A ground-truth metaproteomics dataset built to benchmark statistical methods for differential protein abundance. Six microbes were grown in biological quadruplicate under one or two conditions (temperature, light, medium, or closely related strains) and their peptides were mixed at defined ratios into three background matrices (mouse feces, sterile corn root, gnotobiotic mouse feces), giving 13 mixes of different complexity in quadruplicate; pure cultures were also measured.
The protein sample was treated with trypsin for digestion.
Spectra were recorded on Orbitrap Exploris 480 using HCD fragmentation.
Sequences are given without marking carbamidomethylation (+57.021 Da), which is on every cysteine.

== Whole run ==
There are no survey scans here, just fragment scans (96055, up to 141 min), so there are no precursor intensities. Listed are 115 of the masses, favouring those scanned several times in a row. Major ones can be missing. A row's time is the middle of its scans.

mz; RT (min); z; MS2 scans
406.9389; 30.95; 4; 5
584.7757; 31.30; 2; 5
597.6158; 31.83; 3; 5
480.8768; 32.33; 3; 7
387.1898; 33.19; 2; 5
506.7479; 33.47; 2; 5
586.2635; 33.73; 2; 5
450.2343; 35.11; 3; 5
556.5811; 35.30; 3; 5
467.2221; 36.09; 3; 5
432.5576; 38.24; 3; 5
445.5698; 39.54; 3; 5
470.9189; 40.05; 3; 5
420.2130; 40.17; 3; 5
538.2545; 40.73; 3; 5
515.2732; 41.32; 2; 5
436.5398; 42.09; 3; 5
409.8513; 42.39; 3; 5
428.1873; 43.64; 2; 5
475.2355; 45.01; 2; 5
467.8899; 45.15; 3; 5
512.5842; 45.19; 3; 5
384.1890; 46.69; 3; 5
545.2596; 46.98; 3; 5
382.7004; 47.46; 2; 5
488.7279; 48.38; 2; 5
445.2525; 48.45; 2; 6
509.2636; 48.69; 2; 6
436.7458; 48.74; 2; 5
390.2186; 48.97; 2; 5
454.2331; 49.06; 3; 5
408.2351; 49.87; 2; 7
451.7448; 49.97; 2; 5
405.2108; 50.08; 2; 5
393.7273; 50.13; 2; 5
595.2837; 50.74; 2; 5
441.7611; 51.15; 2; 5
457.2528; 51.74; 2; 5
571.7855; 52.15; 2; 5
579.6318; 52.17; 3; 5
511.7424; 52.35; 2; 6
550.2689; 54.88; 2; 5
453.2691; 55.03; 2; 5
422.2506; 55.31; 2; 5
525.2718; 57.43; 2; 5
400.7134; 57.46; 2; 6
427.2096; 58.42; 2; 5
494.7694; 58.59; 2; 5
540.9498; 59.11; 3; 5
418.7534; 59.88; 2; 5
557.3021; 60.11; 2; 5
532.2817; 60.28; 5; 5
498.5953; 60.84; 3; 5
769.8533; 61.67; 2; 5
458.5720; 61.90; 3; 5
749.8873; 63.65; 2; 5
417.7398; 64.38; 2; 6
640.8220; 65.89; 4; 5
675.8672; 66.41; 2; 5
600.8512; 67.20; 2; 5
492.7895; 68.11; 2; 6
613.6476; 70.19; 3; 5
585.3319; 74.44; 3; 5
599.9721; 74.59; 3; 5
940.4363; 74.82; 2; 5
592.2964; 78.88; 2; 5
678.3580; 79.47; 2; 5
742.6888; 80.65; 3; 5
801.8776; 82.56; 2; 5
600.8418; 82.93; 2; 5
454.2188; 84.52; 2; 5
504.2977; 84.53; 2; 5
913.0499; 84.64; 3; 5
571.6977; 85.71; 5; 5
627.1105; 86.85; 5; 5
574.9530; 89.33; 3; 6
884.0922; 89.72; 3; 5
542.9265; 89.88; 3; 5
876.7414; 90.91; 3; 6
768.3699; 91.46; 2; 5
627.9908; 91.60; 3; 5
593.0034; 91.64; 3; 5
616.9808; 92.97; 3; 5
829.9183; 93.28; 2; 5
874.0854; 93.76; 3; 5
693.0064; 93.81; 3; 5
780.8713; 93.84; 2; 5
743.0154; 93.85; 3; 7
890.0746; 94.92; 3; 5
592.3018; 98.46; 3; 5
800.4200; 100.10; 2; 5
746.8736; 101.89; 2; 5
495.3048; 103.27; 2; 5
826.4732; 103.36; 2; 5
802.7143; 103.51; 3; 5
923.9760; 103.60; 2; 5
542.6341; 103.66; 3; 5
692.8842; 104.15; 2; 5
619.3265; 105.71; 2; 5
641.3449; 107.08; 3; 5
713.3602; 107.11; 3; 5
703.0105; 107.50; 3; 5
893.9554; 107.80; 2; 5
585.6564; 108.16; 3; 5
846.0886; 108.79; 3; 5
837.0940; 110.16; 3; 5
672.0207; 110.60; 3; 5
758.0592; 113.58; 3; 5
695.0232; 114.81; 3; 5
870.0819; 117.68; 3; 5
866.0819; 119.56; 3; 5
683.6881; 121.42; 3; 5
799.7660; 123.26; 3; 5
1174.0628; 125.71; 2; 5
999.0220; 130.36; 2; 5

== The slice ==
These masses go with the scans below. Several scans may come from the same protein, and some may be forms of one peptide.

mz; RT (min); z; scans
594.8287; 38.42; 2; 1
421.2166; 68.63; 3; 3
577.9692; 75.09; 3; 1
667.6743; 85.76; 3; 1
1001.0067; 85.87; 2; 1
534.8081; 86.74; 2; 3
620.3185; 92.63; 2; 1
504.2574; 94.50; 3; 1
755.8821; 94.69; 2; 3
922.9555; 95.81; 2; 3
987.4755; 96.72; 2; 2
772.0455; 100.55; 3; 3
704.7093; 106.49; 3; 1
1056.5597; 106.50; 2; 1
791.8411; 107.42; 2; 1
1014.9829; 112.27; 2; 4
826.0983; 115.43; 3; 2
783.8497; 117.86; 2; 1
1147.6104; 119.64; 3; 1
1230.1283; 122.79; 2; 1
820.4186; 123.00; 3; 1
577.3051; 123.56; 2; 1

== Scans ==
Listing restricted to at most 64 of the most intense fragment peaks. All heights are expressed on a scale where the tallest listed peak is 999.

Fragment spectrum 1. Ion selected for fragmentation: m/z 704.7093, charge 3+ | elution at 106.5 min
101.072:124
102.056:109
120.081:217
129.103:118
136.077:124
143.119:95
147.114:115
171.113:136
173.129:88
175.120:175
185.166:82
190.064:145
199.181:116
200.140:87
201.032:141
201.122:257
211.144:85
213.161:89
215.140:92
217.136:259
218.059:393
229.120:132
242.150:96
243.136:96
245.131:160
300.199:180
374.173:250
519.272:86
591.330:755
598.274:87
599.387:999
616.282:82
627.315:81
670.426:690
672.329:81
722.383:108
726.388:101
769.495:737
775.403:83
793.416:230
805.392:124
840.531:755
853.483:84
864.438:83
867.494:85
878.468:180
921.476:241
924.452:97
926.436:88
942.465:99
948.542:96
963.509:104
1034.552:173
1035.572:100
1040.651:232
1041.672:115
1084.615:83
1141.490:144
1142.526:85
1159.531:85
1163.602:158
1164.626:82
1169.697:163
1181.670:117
Peak assignments: {"175.120": "y1", "599.387": "y5", "300.199": "y5++", "670.426": "y6", "769.495": "y7", "840.531": "y8", "1040.651": "y10", "1169.697": "y11", "218.059": "b2", "616.282": "b6", "598.274": "b6-H2O", "1141.490": "b11-H2O", "190.064": "a2", "143.119": "AV-CO internal", "171.113": "AV internal", "173.129": "TV-CO internal", "201.122": "TV internal", "215.140": "TI internal", "229.120": "VE internal", "242.150": "AVA internal", "627.315": "PTTVNN internal", "102.056": "Imm-E"}
Candidate: GCPTTVNNVESIAVAPTILR [90%]
Protein: NADH-quinone oxidoreductase subunit F (nqo1, Q1MIL0, Rhizobium johnstonii)

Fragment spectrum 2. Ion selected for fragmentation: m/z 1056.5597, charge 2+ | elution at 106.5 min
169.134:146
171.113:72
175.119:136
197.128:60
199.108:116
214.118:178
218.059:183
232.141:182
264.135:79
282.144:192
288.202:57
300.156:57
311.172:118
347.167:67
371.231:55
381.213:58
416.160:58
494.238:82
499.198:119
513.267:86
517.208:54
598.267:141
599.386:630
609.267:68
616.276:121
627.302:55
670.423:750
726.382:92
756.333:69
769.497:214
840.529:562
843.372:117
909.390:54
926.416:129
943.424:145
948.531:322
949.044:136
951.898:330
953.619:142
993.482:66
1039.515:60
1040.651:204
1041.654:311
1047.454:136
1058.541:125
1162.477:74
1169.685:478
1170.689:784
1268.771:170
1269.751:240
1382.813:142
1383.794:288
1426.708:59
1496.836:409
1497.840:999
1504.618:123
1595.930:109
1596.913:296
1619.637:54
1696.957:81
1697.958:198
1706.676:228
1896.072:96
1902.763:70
Same neutral mass as scan 1, in a different charge state and at about the same time. The peaks in common include that scan's b6, y1, y5, y6, y7, y8, y10 and y11.
Peak assignments: {"175.119": "y1", "288.202": "y2", "599.386": "y5", "670.423": "y6", "769.497": "y7", "840.529": "y8", "953.619": "y9", "1040.651": "y10", "1169.685": "y11", "1268.771": "y12", "1382.813": "y13", "1496.836": "y14", "1595.930": "y15", "1696.957": "y16", "218.059": "b2", "416.160": "b4", "517.208": "b5", "616.276": "b6", "943.424": "b9", "499.198": "b5-H2O", "598.267": "b6-H2O", "926.416": "b9-NH3", "171.113": "AV internal", "199.108": "PT internal", "214.118": "VN internal", "282.144": "PTT-H2O internal", "300.156": "PTT internal", "371.231": "SIAV internal", "513.267": "PTTVN internal"}
Candidate: GCPTTVNNVESIAVAPTILR [99%]
Protein: NADH-quinone oxidoreductase subunit F (nqo1, Q1MIL0, Rhizobium johnstonii)

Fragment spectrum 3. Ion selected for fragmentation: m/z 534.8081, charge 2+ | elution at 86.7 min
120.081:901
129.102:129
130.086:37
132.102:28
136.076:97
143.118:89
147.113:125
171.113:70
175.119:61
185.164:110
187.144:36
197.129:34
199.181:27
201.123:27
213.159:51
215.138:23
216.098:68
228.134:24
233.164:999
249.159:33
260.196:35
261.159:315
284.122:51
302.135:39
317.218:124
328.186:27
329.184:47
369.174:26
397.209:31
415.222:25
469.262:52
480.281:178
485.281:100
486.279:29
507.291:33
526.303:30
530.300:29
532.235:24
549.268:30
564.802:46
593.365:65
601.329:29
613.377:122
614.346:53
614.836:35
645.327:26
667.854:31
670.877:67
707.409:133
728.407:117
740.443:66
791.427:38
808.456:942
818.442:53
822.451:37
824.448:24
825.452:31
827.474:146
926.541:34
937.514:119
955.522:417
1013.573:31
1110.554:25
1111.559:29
Peak assignments: {"147.113": "y1", "260.196": "y2", "317.218": "y3", "480.281": "y4", "593.365": "y5", "707.409": "y6", "808.456": "y7", "955.522": "y8", "261.159": "b2", "129.102": "y1-H2O", "130.086": "y1-NH3", "791.427": "y7-NH3", "937.514": "y8-H2O", "469.262": "y8-H2O++", "233.164": "a2", "143.118": "GL-CO internal", "171.113": "GL internal", "216.098": "TN internal", "228.134": "NI internal", "329.184": "TNI internal", "120.081": "Imm-F", "136.076": "Imm-Y"}
Candidate: IFTNIYGLK [99%]
Protein: NADH-quinone oxidoreductase subunit F (nqo1, Q1MIL0, Rhizobium johnstonii)
Likely co-fragmented peptide: FIIVDSVVDKPNVR, charge 3, m/z 534.31; its peaks: y1 175.119, y4 485.281, y5 613.377, y6 728.407, y7 827.474, y8 926.541, y9 1013.573

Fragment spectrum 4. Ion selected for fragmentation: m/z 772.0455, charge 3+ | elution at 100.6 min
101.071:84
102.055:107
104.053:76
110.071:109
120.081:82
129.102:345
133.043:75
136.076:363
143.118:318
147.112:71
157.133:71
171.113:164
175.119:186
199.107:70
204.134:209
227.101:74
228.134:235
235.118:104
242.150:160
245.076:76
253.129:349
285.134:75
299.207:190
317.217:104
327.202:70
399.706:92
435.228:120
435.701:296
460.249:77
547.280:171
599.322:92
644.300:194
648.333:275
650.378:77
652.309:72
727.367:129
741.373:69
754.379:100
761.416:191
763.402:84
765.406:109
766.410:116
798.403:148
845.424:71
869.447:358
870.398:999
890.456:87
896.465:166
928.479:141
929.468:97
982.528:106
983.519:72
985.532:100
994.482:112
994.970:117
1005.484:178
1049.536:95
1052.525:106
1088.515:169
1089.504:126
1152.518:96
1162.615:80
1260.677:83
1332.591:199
Peak assignments: {"147.112": "y1", "204.134": "y2", "317.217": "y3", "650.378": "y6", "765.406": "y7", "928.479": "y8", "1088.515": "y9", "1332.591": "y11", "599.322": "b5", "727.367": "b6", "798.403": "b7", "399.706": "b7++", "869.447": "b8", "435.228": "b8++", "982.528": "b9", "129.102": "y1-H2O", "299.207": "y3-H2O", "102.055": "a1", "101.071": "Imm-Q", "133.043": "Imm-C(cam)", "136.076": "Imm-Y"}
Candidate: EREALQAAIDECYDYGLLGK [90%]
Protein: NADH-quinone oxidoreductase subunit F (nqo1, Q1MIL0, Rhizobium johnstonii)
Likely co-fragmented peptide: GLGVAEVSHQAIM[Oxidation]DELTSVADR, charge 3, m/z 772.05; its peaks: b2 171.113, y1 175.119, b3 228.134, b4 327.202, y4 460.249, y5 547.280, y6 648.333, y7 761.416, y8 890.456, y9 1005.484, b11 1049.536, y10 1152.518, b12 1162.615

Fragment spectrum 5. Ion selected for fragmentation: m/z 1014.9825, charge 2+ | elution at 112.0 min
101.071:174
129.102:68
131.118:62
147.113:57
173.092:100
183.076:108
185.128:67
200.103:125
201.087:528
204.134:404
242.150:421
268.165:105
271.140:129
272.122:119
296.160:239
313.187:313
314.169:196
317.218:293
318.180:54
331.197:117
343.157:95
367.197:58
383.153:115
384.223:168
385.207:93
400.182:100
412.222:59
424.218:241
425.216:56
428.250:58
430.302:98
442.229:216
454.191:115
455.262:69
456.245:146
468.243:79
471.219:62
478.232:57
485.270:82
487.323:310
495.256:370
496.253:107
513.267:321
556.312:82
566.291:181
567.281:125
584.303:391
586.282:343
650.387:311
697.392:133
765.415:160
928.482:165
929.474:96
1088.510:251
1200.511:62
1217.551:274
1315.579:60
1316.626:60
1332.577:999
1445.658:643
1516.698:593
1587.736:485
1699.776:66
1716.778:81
Against scan 4, this peptide measures about 285.16 Da lighter. The peaks in common include that scan's y1, y2, y3, y6, y7, y8, y9 and y11.
Peak assignments: {"147.113": "y1", "204.134": "y2", "317.218": "y3", "430.302": "y4", "487.323": "y5", "650.387": "y6", "765.415": "y7", "928.482": "y8", "1088.510": "y9", "1217.551": "y10", "1332.577": "y11", "1445.658": "y12", "1516.698": "y13", "1587.736": "y14", "201.087": "b2", "314.169": "b3", "442.229": "b4", "513.267": "b5", "584.303": "b6", "697.392": "b7", "129.102": "y1-H2O", "183.076": "b2-H2O", "296.160": "b3-H2O", "424.218": "b4-H2O", "495.256": "b5-H2O", "566.291": "b6-H2O", "567.281": "b6-NH3", "173.092": "a2", "485.270": "a5", "556.312": "a6", "185.128": "AL internal", "200.103": "QA internal", "242.150": "LQ internal", "271.140": "QAA internal", "313.187": "ALQ internal", "384.223": "ALQA internal", "101.071": "Imm-Q"}
Candidate: EALQAAIDECYDYGLLGK [99%]
Protein: NADH-quinone oxidoreductase subunit F (nqo1, Q1MIL0, Rhizobium johnstonii)

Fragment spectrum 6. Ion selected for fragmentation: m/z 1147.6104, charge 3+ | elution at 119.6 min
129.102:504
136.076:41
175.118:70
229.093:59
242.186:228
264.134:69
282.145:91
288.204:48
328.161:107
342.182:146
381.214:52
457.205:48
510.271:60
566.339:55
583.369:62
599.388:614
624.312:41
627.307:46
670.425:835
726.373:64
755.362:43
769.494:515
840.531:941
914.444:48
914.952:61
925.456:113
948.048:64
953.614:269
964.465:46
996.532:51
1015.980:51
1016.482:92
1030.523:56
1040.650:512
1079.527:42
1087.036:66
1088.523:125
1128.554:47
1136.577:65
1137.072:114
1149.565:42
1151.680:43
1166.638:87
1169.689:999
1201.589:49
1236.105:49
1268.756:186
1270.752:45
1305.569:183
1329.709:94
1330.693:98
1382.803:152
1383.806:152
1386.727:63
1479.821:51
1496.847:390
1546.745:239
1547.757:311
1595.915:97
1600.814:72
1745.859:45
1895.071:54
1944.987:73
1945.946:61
Compared with scan 1, this peptide measures about 1328.70 Da heavier. Shared peaks include that scan's y1, y5, y6, y7, y8, y10 and y11. Moved by the same mass: that scan's b2 to 1546.745 (b14 here), b6 to 1944.987 (b18 here).
Peak assignments: {"175.118": "y1", "288.204": "y2", "599.388": "y5", "670.425": "y6", "769.494": "y7", "840.531": "y8", "953.614": "y9", "1040.650": "y10", "1169.689": "y11", "1268.756": "y12", "1382.803": "y13", "1496.847": "y14", "1595.915": "y15", "1895.071": "y18", "948.048": "y18++", "242.186": "b2", "583.369": "b5", "996.532": "b9", "1166.638": "b11", "1329.709": "b12", "1386.727": "b13", "1546.745": "b14", "1944.987": "b18", "1087.036": "b20++", "1136.577": "b21++", "1151.680": "y11-H2O", "1479.821": "y14-NH3", "566.339": "b5-NH3", "914.444": "b17-H2O++", "914.952": "b17-NH3++", "964.465": "b18-NH3++", "1236.105": "b23-NH3++", "229.093": "NN internal", "328.161": "VNN internal", "342.182": "PPF internal", "457.205": "NNVE internal", "510.271": "PPFPA internal", "624.312": "PPFPAN internal", "627.307": "PTTVNN internal", "136.076": "Imm-Y", "1137.072": "b21++ 13C", "1383.806": "y13 13C", "1547.757": "b14 13C"}
Candidate: LKPPFPANMGLYGCPTTVNNVESIAVAPTILR [98%]
Protein: NADH-quinone oxidoreductase subunit F (nqo1, Q1MIL0, Rhizobium johnstonii)

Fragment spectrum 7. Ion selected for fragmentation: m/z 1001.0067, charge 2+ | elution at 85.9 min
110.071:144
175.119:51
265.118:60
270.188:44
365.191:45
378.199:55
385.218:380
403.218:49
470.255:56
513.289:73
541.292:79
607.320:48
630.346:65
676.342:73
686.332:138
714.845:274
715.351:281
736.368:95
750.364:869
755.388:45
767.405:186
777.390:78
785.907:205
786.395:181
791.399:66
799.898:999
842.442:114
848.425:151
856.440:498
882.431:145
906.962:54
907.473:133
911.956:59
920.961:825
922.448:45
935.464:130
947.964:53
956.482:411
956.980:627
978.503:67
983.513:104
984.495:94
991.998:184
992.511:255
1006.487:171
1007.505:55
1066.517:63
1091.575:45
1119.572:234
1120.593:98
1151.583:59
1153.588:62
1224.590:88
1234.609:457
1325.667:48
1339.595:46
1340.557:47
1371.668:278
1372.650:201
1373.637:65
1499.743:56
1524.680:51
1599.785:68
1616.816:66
Peak assignments: {"403.218": "y4", "630.346": "y7", "767.405": "y8", "882.431": "y9", "1153.588": "y12", "1325.667": "y14", "270.188": "b2", "385.218": "b3", "676.342": "b5", "777.390": "b6", "848.425": "b7", "935.464": "b8", "1006.487": "b9", "1119.572": "b10", "1234.609": "b11", "1371.668": "b12", "686.332": "b12++", "714.845": "b13++", "750.364": "b14++", "799.898": "b15++", "856.440": "b16++", "920.961": "b17++", "956.482": "b18++", "911.956": "b17-H2O++", "947.964": "b18-NH3++", "978.503": "a9", "991.998": "precursor-H2O++", "265.118": "YT internal", "365.191": "HGAV internal", "110.071": "Imm-H", "715.351": "b13++ 13C", "956.980": "b18++ 13C"}
Candidate: RIDQYTASALDHGAVLEAA [99%]
Protein: NADH-quinone oxidoreductase subunit F (nqo1, Q1MIL0, Rhizobium johnstonii)

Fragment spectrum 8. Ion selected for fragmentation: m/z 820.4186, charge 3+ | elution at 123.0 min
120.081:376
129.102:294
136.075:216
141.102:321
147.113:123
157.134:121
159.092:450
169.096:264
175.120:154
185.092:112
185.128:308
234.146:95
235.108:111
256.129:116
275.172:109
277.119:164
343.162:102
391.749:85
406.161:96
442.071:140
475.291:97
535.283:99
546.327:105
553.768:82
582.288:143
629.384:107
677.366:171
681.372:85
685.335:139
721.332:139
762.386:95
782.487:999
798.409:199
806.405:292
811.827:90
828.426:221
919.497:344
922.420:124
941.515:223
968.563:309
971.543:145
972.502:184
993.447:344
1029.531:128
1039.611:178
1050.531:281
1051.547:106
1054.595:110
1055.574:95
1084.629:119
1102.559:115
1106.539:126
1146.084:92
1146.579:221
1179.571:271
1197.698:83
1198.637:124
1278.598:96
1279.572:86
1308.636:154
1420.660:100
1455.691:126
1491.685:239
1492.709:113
Peak assignments: {"175.120": "y1", "782.487": "y7", "391.749": "y7++", "968.563": "y8", "1039.611": "y9", "677.366": "y13++", "762.386": "b7", "922.420": "b8", "993.447": "b9", "1106.539": "b10", "553.768": "b10++", "582.288": "b11++", "1278.598": "b12", "1420.660": "b14", "1491.685": "b15", "159.092": "Imm-W"}
Candidate: Q[Ammonia-loss]IEGHTICALGDAAAWPVQGLIR [35%] or other [65%]
Protein: NADH-quinone oxidoreductase subunit F (nqo1, Q1MIL0, Rhizobium johnstonii), if the peptide is right

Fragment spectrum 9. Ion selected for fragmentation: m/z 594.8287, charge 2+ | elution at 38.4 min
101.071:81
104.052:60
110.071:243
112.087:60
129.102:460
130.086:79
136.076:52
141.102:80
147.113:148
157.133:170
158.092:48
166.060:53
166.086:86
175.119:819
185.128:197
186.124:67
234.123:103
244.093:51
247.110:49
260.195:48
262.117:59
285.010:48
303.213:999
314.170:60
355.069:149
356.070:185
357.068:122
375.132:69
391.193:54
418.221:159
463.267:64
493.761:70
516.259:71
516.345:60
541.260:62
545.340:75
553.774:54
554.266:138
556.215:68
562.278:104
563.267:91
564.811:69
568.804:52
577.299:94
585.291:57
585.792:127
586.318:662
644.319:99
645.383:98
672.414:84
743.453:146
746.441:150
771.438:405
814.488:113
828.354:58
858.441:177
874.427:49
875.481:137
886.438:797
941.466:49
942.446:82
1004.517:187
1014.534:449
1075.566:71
Peak assignments: {"175.119": "y1", "303.213": "y2", "545.340": "y4", "771.438": "y6", "262.117": "b2", "418.221": "b3", "644.319": "b5", "886.438": "b7", "1014.534": "b8", "158.092": "y1-NH3", "234.123": "a2", "858.441": "a7", "586.318": "precursor-NH3++", "112.087": "Imm-R-NH3"}
Candidate: NFRPEIEKR [60%] or other [40%]
Protein: NADH-quinone oxidoreductase subunit F (nqo1, Q1MIL0, Rhizobium johnstonii), if the peptide is right

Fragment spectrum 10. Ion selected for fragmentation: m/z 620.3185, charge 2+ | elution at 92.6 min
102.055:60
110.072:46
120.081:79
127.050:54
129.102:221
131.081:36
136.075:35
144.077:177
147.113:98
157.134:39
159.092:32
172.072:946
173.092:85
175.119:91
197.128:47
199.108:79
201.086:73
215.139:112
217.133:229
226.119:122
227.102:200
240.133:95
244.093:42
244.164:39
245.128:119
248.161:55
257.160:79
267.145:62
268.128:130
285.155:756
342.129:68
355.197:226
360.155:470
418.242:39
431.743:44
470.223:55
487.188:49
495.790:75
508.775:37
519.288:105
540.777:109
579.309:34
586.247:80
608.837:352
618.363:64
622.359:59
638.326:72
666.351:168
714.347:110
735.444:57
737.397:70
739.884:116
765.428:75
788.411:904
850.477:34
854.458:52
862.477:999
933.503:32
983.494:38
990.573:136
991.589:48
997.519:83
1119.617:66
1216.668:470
Peak assignments: {"147.113": "y1", "248.161": "y2", "622.359": "y5", "735.444": "y6", "997.519": "y8", "129.102": "y1-H2O", "933.503": "y8-CH4SO", "487.188": "b4-H2O", "102.055": "a1", "215.139": "a2", "120.081": "Imm-F"}
Candidate: EIDM[Oxidation]LFQVTK [90%]
Protein: NADH-quinone oxidoreductase subunit F (nqo1, Q1MIL0, Rhizobium johnstonii)
Likely co-fragmented peptide: NGIPFDPEKPFVTSGVR, charge 3, m/z 620.66; its peaks: b2 172.072, y1 175.119, b3 285.155, y4 418.242, y5 519.288, y6 618.363, y7 765.428, y8 862.477, y9 990.573, y10 1119.617, y11 1216.668

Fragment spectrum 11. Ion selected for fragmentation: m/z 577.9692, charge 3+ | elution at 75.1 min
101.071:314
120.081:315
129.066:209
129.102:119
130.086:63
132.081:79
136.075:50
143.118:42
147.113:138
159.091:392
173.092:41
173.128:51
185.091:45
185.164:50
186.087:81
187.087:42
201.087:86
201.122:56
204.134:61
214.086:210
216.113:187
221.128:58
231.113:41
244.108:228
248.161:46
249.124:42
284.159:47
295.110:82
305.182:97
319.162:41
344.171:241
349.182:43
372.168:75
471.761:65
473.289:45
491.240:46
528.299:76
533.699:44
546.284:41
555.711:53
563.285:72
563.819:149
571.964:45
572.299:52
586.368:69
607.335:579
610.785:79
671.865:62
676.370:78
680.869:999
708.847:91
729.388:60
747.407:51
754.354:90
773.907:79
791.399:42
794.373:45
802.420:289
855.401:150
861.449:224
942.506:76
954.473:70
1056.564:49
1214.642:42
Peak assignments: {"147.113": "y1", "248.161": "y2", "305.182": "y3", "729.388": "y7", "942.506": "y9", "471.761": "y9++", "528.299": "y10++", "563.819": "y11++", "607.335": "y12++", "680.869": "y13++", "773.907": "y14++", "802.420": "y15++", "129.066": "b2", "186.087": "b3", "372.168": "b4", "129.102": "y1-H2O", "130.086": "y1-NH3", "671.865": "y13-H2O++", "101.071": "a2", "344.171": "a4", "571.964": "precursor-H2O+++", "216.113": "GW-CO internal", "244.108": "GW internal", "120.081": "Imm-F", "159.091": "Imm-W", "572.299": "precursor-H2O+++ 13C"}
Candidate: GAGWFSAIGRPNNVGTK [99%]
Protein: NADH-quinone oxidoreductase subunit F (nqo1, Q1MIL0, Rhizobium johnstonii)

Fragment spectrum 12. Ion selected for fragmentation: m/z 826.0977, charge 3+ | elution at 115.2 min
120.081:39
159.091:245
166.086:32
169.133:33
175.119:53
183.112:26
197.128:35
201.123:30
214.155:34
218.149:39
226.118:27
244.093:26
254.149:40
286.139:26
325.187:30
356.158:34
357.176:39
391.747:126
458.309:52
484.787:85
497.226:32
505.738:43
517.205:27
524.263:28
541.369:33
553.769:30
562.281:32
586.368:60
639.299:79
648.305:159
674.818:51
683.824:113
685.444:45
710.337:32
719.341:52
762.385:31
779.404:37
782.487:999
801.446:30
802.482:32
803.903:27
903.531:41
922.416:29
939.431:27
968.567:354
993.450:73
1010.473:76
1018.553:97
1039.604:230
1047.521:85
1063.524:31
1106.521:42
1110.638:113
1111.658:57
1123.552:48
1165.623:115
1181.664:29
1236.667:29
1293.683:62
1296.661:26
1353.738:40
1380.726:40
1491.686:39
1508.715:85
Peak assignments: {"175.119": "y1", "458.309": "y4", "586.368": "y5", "782.487": "y7", "391.747": "y7++", "968.567": "y8", "484.787": "y8++", "1039.604": "y9", "1110.638": "y10", "1353.738": "y13", "779.404": "b7", "939.431": "b8", "1010.473": "b9", "505.738": "b9++", "1123.552": "b10", "562.281": "b10++", "648.305": "b12++", "683.824": "b13++", "719.341": "b14++", "1508.715": "b15", "762.385": "b7-NH3", "922.416": "b8-NH3", "993.450": "b9-NH3", "497.226": "b9-NH3++", "1106.521": "b10-NH3", "553.769": "b10-NH3++", "639.299": "b12-H2O++", "674.818": "b13-H2O++", "710.337": "b14-H2O++", "1491.686": "b15-NH3", "214.155": "a2", "169.133": "PV-CO internal", "197.128": "PV internal", "244.093": "GDA internal", "286.139": "LGD internal", "325.187": "PVQ internal", "357.176": "ALGD internal", "159.091": "Imm-W"}
Candidate: QIEGHTICALGDAAAWPVQGLIR [99%]
Protein: NADH-quinone oxidoreductase subunit F (nqo1, Q1MIL0, Rhizobium johnstonii)

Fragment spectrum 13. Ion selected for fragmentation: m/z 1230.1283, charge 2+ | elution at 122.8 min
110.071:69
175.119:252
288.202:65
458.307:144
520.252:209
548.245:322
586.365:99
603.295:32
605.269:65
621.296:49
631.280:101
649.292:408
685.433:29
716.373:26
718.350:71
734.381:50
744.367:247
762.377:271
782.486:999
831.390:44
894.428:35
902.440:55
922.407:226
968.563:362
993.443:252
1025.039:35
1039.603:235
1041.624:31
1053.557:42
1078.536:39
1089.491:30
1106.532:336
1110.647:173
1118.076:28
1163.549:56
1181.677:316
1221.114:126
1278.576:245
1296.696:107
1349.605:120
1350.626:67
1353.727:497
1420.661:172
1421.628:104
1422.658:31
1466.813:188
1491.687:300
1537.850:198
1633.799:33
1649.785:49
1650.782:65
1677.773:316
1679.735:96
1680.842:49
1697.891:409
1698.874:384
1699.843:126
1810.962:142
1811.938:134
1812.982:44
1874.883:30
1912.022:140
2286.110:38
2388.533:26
Compared with scan 12, the neutral mass is about 17.03 Da lighter. Shared peaks include scan 12's y1, y4, y5, y7, y8, y9, y10 and y13. Moved by the same mass: scan 12's b7 to 762.377, b8 to 922.407, b9 to 993.443, b10 to 1106.532, b15 to 1491.687.
Peak assignments: {"175.119": "y1", "288.202": "y2", "458.307": "y4", "586.365": "y5", "685.433": "y6", "782.486": "y7", "968.563": "y8", "1039.603": "y9", "1110.647": "y10", "1181.677": "y11", "1296.696": "y12", "1353.727": "y13", "1466.813": "y14", "1537.850": "y15", "1697.891": "y16", "1810.962": "y17", "1912.022": "y18", "1025.039": "y19++", "1053.557": "y20++", "1118.076": "y21++", "548.245": "b5", "649.292": "b6", "762.377": "b7", "922.407": "b8", "993.443": "b9", "1106.532": "b10", "1163.549": "b11", "1278.576": "b12", "1349.605": "b13", "1420.661": "b14", "1491.687": "b15", "1677.773": "b16", "1680.842": "y16-NH3", "631.280": "b6-H2O", "744.367": "b7-H2O", "1089.491": "b10-NH3", "520.252": "a5", "621.296": "a6", "734.381": "a7", "1078.536": "a10", "1221.114": "precursor-H2O++", "110.071": "Imm-H"}
Candidate: [Gln->pyro-Glu]-QIEGHTICALGDAAAWPVQGLIR [99%]
Protein: NADH-quinone oxidoreductase subunit F (nqo1, Q1MIL0, Rhizobium johnstonii)

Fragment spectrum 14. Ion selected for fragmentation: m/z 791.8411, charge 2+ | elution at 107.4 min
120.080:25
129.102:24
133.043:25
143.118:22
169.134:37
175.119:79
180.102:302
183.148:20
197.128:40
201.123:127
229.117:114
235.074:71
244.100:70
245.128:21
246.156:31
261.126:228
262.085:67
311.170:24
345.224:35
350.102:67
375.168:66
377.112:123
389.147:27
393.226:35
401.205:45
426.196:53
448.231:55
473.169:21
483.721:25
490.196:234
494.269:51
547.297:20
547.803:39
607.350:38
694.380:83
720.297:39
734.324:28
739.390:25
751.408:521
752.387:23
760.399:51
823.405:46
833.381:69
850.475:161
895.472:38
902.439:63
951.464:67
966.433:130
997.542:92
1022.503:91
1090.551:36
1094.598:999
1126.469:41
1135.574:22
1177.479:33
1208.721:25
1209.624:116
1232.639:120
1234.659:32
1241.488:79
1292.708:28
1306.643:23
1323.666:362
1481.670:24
Peak assignments: {"175.119": "y1", "345.224": "y3", "966.433": "y8", "483.721": "y8++", "1126.469": "y9", "1241.488": "y10", "229.117": "b2", "902.439": "y8-CH4SO", "201.123": "a2", "120.080": "Imm-F", "133.043": "Imm-C(cam)"}
Candidate: DIIDCPM[Oxidation]DFDGLR [90%]
Protein: NADH-quinone oxidoreductase subunit F (nqo1, Q1MIL0, Rhizobium johnstonii)
Likely co-fragmented peptide: IM[Oxidation]NDPFVGSLTFAR, charge 2, m/z 792.40; its peaks: y2 246.156, b2 261.126, b3 375.168, y3 393.226, b4 490.196, y4 494.269, y7 751.408, b7 833.381, y8 850.475, y9 997.542, y10 1094.598, y11 1209.624, y12 1323.666

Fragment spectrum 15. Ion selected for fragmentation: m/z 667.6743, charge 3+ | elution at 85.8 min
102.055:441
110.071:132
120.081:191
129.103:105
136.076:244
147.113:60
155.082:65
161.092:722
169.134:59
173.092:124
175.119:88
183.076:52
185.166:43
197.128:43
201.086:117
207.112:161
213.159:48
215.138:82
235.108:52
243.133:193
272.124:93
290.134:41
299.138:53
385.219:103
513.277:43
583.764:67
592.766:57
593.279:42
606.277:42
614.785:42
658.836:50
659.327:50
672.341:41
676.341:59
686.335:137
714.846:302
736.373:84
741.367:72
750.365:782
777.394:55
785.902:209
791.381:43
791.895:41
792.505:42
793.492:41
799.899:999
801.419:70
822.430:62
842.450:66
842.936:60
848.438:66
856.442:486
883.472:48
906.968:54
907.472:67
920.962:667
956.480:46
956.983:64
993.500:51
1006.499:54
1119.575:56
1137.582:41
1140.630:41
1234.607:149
The same neutral mass as scan 7, in a different charge state and at about the same time. Shared peaks include that scan's b11, b12++, b13++, b14++, b15++, b16++, b17++ and b18++.
Peak assignments: {"161.092": "y2", "290.134": "y3", "385.219": "b3", "513.277": "b4", "676.341": "b5", "777.394": "b6", "1006.499": "b9", "1119.575": "b10", "1234.607": "b11", "686.335": "b12++", "714.846": "b13++", "750.365": "b14++", "799.899": "b15++", "856.442": "b16++", "920.962": "b17++", "956.480": "b18++", "272.124": "y3-H2O", "791.381": "b15-NH3++", "155.082": "TA-H2O internal", "173.092": "TA internal", "183.076": "EA-H2O internal", "185.166": "VL-CO internal", "201.086": "EA internal", "213.159": "VL internal", "215.138": "LE-CO internal", "243.133": "LE internal", "102.055": "Imm-E", "110.071": "Imm-H", "136.076": "Imm-Y", "956.983": "b18++ 13C"}
Candidate: RIDQYTASALDHGAVLEAA [99%]
Protein: NADH-quinone oxidoreductase subunit F (nqo1, Q1MIL0, Rhizobium johnstonii)

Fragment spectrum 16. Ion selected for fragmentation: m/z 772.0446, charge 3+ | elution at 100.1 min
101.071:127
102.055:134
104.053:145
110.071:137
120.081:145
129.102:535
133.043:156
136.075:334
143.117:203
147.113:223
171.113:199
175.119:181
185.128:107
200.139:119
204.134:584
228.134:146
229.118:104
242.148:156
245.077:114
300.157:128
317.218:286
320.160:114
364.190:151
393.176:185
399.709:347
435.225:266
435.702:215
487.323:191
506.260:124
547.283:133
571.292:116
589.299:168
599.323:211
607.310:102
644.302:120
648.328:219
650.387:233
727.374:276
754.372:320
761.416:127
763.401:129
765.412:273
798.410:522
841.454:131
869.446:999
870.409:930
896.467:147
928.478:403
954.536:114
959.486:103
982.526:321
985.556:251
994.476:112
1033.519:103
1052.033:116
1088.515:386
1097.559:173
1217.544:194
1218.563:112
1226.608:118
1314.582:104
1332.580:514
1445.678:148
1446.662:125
Same precursor as scan 4 and at about the same time. The peaks in common include scan 4's y1, y2, y3, y6, y7, y8, y9 and y11.
Peak assignments: {"147.113": "y1", "204.134": "y2", "317.218": "y3", "487.323": "y5", "650.387": "y6", "765.412": "y7", "928.478": "y8", "1088.515": "y9", "1217.544": "y10", "1332.580": "y11", "727.374": "b6", "364.190": "b6++", "798.410": "b7", "399.709": "b7++", "869.446": "b8", "435.225": "b8++", "982.526": "b9", "1097.559": "b10", "1226.608": "b11", "129.102": "y1-H2O", "102.055": "a1", "841.454": "a8", "954.536": "a9", "143.117": "GL-CO internal", "171.113": "GL internal", "185.128": "AL internal", "229.118": "ID internal", "242.148": "LQ internal", "245.077": "DE internal", "300.157": "AID internal", "101.071": "Imm-Q", "133.043": "Imm-C(cam)", "136.075": "Imm-Y"}
Candidate: EREALQAAIDECYDYGLLGK [90%]
Protein: NADH-quinone oxidoreductase subunit F (nqo1, Q1MIL0, Rhizobium johnstonii)

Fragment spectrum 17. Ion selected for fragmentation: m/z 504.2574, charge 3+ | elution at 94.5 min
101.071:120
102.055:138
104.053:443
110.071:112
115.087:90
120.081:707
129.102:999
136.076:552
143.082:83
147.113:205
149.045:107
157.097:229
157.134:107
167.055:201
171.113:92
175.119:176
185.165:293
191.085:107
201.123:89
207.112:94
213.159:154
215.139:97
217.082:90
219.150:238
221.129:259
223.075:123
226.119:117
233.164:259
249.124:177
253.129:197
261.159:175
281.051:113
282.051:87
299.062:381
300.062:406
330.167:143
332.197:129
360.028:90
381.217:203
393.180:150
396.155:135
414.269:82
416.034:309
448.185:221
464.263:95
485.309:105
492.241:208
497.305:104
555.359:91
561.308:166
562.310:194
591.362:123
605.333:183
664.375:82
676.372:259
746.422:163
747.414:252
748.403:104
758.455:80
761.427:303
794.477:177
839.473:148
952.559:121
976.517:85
Peak assignments: {"147.113": "y1", "393.180": "y3", "492.241": "y4", "605.333": "y5", "676.372": "y6", "747.414": "y7", "976.517": "y10", "157.097": "b2", "129.102": "a2", "104.053": "Imm-M", "120.081": "Imm-F"}
Candidate: GVGSSFGTAAAIVMDK [99%]
Protein: NADH-quinone oxidoreductase subunit F (nqo1, Q1MIL0, Rhizobium johnstonii)

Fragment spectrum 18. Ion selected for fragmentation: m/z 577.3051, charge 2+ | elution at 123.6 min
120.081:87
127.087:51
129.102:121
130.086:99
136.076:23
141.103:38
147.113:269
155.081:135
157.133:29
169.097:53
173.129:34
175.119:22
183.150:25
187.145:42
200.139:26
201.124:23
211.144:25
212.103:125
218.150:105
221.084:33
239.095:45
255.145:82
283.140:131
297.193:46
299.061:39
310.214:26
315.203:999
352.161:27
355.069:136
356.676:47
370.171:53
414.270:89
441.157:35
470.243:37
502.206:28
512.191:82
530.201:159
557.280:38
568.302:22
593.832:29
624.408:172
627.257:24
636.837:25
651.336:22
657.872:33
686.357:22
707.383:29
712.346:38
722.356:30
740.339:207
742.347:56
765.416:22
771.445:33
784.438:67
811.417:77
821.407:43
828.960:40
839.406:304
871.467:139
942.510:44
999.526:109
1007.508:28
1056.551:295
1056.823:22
Peak assignments: {"147.113": "y1", "218.150": "y2", "315.203": "y3", "414.270": "y4", "624.408": "y6", "784.438": "y7", "871.467": "y8", "942.510": "y9", "999.526": "y10", "1056.551": "y11", "155.081": "b2", "212.103": "b3", "283.140": "b4", "370.171": "b5", "530.201": "b6", "627.257": "b7", "740.339": "b8", "839.406": "b9", "129.102": "y1-H2O", "130.086": "y1-NH3", "200.139": "y2-H2O", "201.124": "y2-NH3", "297.193": "y3-H2O", "352.161": "b5-H2O", "512.191": "b6-H2O", "127.087": "a2", "255.145": "a4", "502.206": "a6", "712.346": "a8", "811.417": "a9", "568.302": "precursor-H2O++", "141.103": "PA-CO internal", "169.097": "PA internal", "183.150": "PI-CO internal", "211.144": "PI internal", "310.214": "PIV internal", "470.243": "CPIV internal"}
Candidate: PGGASCPIVPAK [99%]
Protein: NADH-quinone oxidoreductase subunit F (nqo1, Q1MIL0, Rhizobium johnstonii)

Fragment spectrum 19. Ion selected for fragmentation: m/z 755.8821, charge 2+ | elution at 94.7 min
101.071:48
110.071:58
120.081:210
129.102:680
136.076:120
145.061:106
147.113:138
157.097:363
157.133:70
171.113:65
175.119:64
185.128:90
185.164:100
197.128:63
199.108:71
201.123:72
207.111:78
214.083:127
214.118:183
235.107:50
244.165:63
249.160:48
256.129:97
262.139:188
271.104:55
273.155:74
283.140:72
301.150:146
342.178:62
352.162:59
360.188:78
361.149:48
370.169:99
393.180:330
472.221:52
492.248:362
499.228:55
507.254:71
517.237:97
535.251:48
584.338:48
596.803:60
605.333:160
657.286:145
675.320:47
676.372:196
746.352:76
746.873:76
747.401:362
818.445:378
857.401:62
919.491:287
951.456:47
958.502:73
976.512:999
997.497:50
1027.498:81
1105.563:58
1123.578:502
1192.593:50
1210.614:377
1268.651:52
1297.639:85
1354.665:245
The same neutral mass as scan 17, in a different charge state and at about the same time. The peaks in common include that scan's b2, y1, y3, y4, y5, y6, y7 and y10.
Peak assignments: {"147.113": "y1", "262.139": "y2", "393.180": "y3", "492.248": "y4", "605.333": "y5", "676.372": "y6", "747.401": "y7", "818.445": "y8", "919.491": "y9", "976.512": "y10", "1123.578": "y11", "1210.614": "y12", "1297.639": "y13", "1354.665": "y14", "157.097": "b2", "214.118": "b3", "301.150": "b4", "535.251": "b6", "958.502": "y10-H2O", "1105.563": "y11-H2O", "1192.593": "y12-H2O", "596.803": "y12-H2O++", "283.140": "b4-H2O", "370.169": "b5-H2O", "517.237": "b6-H2O", "746.352": "b9-H2O", "129.102": "a2", "273.155": "a4", "507.254": "a6", "746.873": "precursor-H2O++", "145.061": "GS internal", "157.133": "AI-CO internal", "185.128": "AI internal", "207.111": "SF-CO internal", "235.107": "SF internal", "120.081": "Imm-F"}
Candidate: GVGSSFGTAAAIVMDK [99%]
Protein: NADH-quinone oxidoreductase subunit F (nqo1, Q1MIL0, Rhizobium johnstonii)

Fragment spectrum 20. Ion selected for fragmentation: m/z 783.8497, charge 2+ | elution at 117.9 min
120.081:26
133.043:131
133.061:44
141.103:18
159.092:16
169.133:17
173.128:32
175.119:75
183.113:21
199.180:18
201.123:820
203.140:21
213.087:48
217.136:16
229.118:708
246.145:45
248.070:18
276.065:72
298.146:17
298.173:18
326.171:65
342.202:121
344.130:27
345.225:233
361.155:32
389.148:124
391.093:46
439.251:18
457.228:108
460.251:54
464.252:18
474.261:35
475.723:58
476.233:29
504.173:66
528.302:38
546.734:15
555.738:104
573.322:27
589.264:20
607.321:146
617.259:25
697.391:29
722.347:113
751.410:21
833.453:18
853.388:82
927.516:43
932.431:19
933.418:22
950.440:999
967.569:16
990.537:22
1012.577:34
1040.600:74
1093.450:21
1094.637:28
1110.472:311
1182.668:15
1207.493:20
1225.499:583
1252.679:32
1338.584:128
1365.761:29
Relative to scan 14, this peptide measures about 15.98 Da lighter. The peaks in common include scan 14's b2, y1 and y3. Moved by the same mass, divided by the ion's charge: that scan's y8 to 950.440, y8++ to 475.723, y9 to 1110.472, y10 to 1225.499.
Peak assignments: {"175.119": "y1", "345.225": "y3", "460.251": "y4", "607.321": "y5", "722.347": "y6", "853.388": "y7", "950.440": "y8", "475.723": "y8++", "1110.472": "y9", "555.738": "y9++", "1225.499": "y10", "1338.584": "y11", "229.118": "b2", "342.202": "b3", "457.228": "b4", "617.259": "b5", "932.431": "y8-H2O", "933.418": "y8-NH3", "1093.450": "y9-NH3", "546.734": "y9-H2O++", "1207.493": "y10-H2O", "201.123": "a2", "589.264": "a5", "248.070": "DC-CO internal", "276.065": "DC internal", "344.130": "PMD internal", "389.148": "IDC internal", "120.081": "Imm-F", "133.043": "Imm-C(cam)"}
Candidate: DIIDCPMDFDGLR [99%]
Protein: NADH-quinone oxidoreductase subunit F (nqo1, Q1MIL0, Rhizobium johnstonii)

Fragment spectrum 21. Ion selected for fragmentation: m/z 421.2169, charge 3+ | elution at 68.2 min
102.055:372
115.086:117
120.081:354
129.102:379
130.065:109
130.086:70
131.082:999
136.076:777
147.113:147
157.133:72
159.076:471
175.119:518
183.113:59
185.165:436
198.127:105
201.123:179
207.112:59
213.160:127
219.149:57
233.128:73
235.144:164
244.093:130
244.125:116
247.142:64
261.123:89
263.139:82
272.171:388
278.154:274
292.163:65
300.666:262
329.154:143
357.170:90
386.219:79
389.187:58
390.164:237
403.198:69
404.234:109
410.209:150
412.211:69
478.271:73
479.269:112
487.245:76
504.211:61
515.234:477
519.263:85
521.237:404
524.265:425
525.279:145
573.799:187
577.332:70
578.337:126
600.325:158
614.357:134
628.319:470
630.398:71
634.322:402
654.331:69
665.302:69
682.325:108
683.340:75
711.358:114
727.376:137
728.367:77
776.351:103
Peak assignments: {"147.113": "y1", "278.154": "y2", "521.237": "y4", "261.123": "y4++", "634.322": "y5", "329.154": "b3", "515.234": "b4", "628.319": "b5", "129.102": "y1-H2O", "130.086": "y1-NH3", "389.187": "y3-H2O", "390.164": "y3-NH3", "504.211": "y4-NH3", "600.325": "a5", "102.055": "Imm-E"}
Candidate: GRDWIINEMK [95%]
Protein: NADH-quinone oxidoreductase subunit F (nqo1, Q1MIL0, Rhizobium johnstonii)

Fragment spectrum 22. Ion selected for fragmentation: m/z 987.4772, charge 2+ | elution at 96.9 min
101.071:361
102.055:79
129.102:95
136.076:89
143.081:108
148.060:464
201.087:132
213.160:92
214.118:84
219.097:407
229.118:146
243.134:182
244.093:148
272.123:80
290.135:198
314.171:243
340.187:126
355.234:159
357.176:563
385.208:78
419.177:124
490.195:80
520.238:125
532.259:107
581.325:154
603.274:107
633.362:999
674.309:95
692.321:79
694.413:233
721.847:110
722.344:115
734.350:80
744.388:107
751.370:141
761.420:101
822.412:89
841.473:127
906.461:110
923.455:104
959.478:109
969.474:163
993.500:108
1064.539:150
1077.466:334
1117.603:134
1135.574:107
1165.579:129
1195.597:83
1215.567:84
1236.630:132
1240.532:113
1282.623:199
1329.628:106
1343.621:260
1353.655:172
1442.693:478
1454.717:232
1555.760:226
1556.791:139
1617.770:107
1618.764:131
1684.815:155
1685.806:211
Peak assignments: {"148.060": "y1", "219.097": "y2", "290.135": "y3", "419.177": "y4", "532.259": "y5", "1195.597": "y12", "1282.623": "y13", "1353.655": "y14", "1454.717": "y15", "1617.770": "y16", "229.118": "b2", "357.176": "b3", "520.238": "b4", "692.321": "b6", "1215.567": "b11", "1343.621": "b13", "1442.693": "b14", "721.847": "b14++", "1555.760": "b15", "1684.815": "b16", "201.087": "y2-H2O", "272.123": "y3-H2O", "603.274": "b5-H2O", "674.309": "b6-H2O", "143.081": "AA internal", "213.160": "VL internal", "243.134": "LE internal", "244.093": "DQ internal", "314.171": "LEA internal", "385.208": "LEAA internal", "101.071": "Imm-Q", "102.055": "Imm-E", "136.076": "Imm-Y", "722.344": "b14++ 13C", "1618.764": "y16 13C", "1685.806": "b16 13C"}
Candidate: IDQYTASALDHGAVLEAAE [99%]
Protein: NADH-quinone oxidoreductase subunit F (nqo1, Q1MIL0, Rhizobium johnstonii)

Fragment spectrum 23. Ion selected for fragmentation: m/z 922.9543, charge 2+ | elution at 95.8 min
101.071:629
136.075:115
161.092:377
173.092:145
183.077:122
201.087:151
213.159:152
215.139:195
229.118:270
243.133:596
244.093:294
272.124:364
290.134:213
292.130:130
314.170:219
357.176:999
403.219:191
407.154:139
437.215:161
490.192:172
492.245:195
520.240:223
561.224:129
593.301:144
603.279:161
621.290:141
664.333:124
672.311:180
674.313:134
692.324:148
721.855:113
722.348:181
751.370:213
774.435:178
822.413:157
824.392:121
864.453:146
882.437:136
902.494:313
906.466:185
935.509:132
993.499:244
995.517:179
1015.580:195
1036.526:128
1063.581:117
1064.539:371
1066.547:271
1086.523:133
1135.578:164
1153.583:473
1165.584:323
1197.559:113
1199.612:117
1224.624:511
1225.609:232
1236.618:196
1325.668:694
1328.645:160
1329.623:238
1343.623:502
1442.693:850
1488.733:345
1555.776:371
Against scan 22, this peptide measures about 129.05 Da lighter. The peaks in common include that scan's b2, b3, b4, b6, b13, b14, b14++ and b15. Shifted by that mass: scan 22's y3 to 161.092 (y2 here), y4 to 290.134 (y3 here), y5 to 403.219 (y4 here), y12 to 1066.547 (y11 here), y13 to 1153.583 (y12 here).
Peak assignments: {"161.092": "y2", "290.134": "y3", "403.219": "y4", "882.437": "y9", "995.517": "y10", "1066.547": "y11", "1153.583": "y12", "1224.624": "y13", "1325.668": "y14", "1488.733": "y15", "229.118": "b2", "357.176": "b3", "520.240": "b4", "621.290": "b5", "692.324": "b6", "1343.623": "b13", "672.311": "b13++", "1442.693": "b14", "721.855": "b14++", "1555.776": "b15", "272.124": "y3-H2O", "1135.578": "y12-H2O", "603.279": "b5-H2O", "674.313": "b6-H2O", "1197.559": "b11-H2O", "492.245": "a4", "664.333": "a6", "173.092": "TA internal", "183.077": "EA-H2O internal", "201.087": "EA internal", "213.159": "VL internal", "215.139": "LE-CO internal", "243.133": "LE internal", "244.093": "DQ internal", "292.130": "QY internal", "314.170": "LEA internal", "407.154": "DQY internal", "437.215": "ALDH internal", "101.071": "Imm-Q", "136.075": "Imm-Y"}
Candidate: IDQYTASALDHGAVLEAA [99%]
Protein: NADH-quinone oxidoreductase subunit F (nqo1, Q1MIL0, Rhizobium johnstonii)

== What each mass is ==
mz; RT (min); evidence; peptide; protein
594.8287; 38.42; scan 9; NFRPEIEKR (uncertain); nqo1, if the peptide is right
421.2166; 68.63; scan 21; GRDWIINEMK; nqo1
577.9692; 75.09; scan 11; GAGWFSAIGRPNNVGTK; nqo1
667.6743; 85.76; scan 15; RIDQYTASALDHGAVLEAA; nqo1
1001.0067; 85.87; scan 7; RIDQYTASALDHGAVLEAA; nqo1
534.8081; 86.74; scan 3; IFTNIYGLK; nqo1
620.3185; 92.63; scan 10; EIDM[Oxidation]LFQVTK; nqo1
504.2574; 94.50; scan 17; GVGSSFGTAAAIVMDK; nqo1
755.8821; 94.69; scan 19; GVGSSFGTAAAIVMDK; nqo1
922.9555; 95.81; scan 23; IDQYTASALDHGAVLEAA; nqo1
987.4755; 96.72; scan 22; IDQYTASALDHGAVLEAAE; nqo1
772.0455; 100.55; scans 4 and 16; EREALQAAIDECYDYGLLGK; nqo1
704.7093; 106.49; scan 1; GCPTTVNNVESIAVAPTILR; nqo1
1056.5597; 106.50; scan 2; GCPTTVNNVESIAVAPTILR; nqo1
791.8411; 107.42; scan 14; DIIDCPM[Oxidation]DFDGLR; nqo1
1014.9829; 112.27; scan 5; EALQAAIDECYDYGLLGK; nqo1
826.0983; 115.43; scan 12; QIEGHTICALGDAAAWPVQGLIR; nqo1
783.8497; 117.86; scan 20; DIIDCPMDFDGLR; nqo1
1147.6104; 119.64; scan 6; LKPPFPANMGLYGCPTTVNNVESIAVAPTILR; nqo1
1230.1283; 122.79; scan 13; [Gln->pyro-Glu]-QIEGHTICALGDAAAWPVQGLIR; nqo1
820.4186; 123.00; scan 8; Q[Ammonia-loss]IEGHTICALGDAAAWPVQGLIR (only a guess); nqo1, if the peptide is right
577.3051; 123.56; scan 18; PGGASCPIVPAK; nqo1

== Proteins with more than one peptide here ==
- Scans 1, 2, 3, 4, 5, 6, 7, 10, 11, 12, 13, 14, 15, 16, 17, 18, 19, 20, 21, 22 and 23: 15 peptides of NADH-quinone oxidoreductase subunit F (nqo1, Q1MIL0, Rhizobium johnstonii). These scans cover residues 8-16, 39-48, 132-151, 191-222, 224-240, 285-325, 374-406 and 415-434 of its 434 residues. Scans 8 and 9 may belong here too.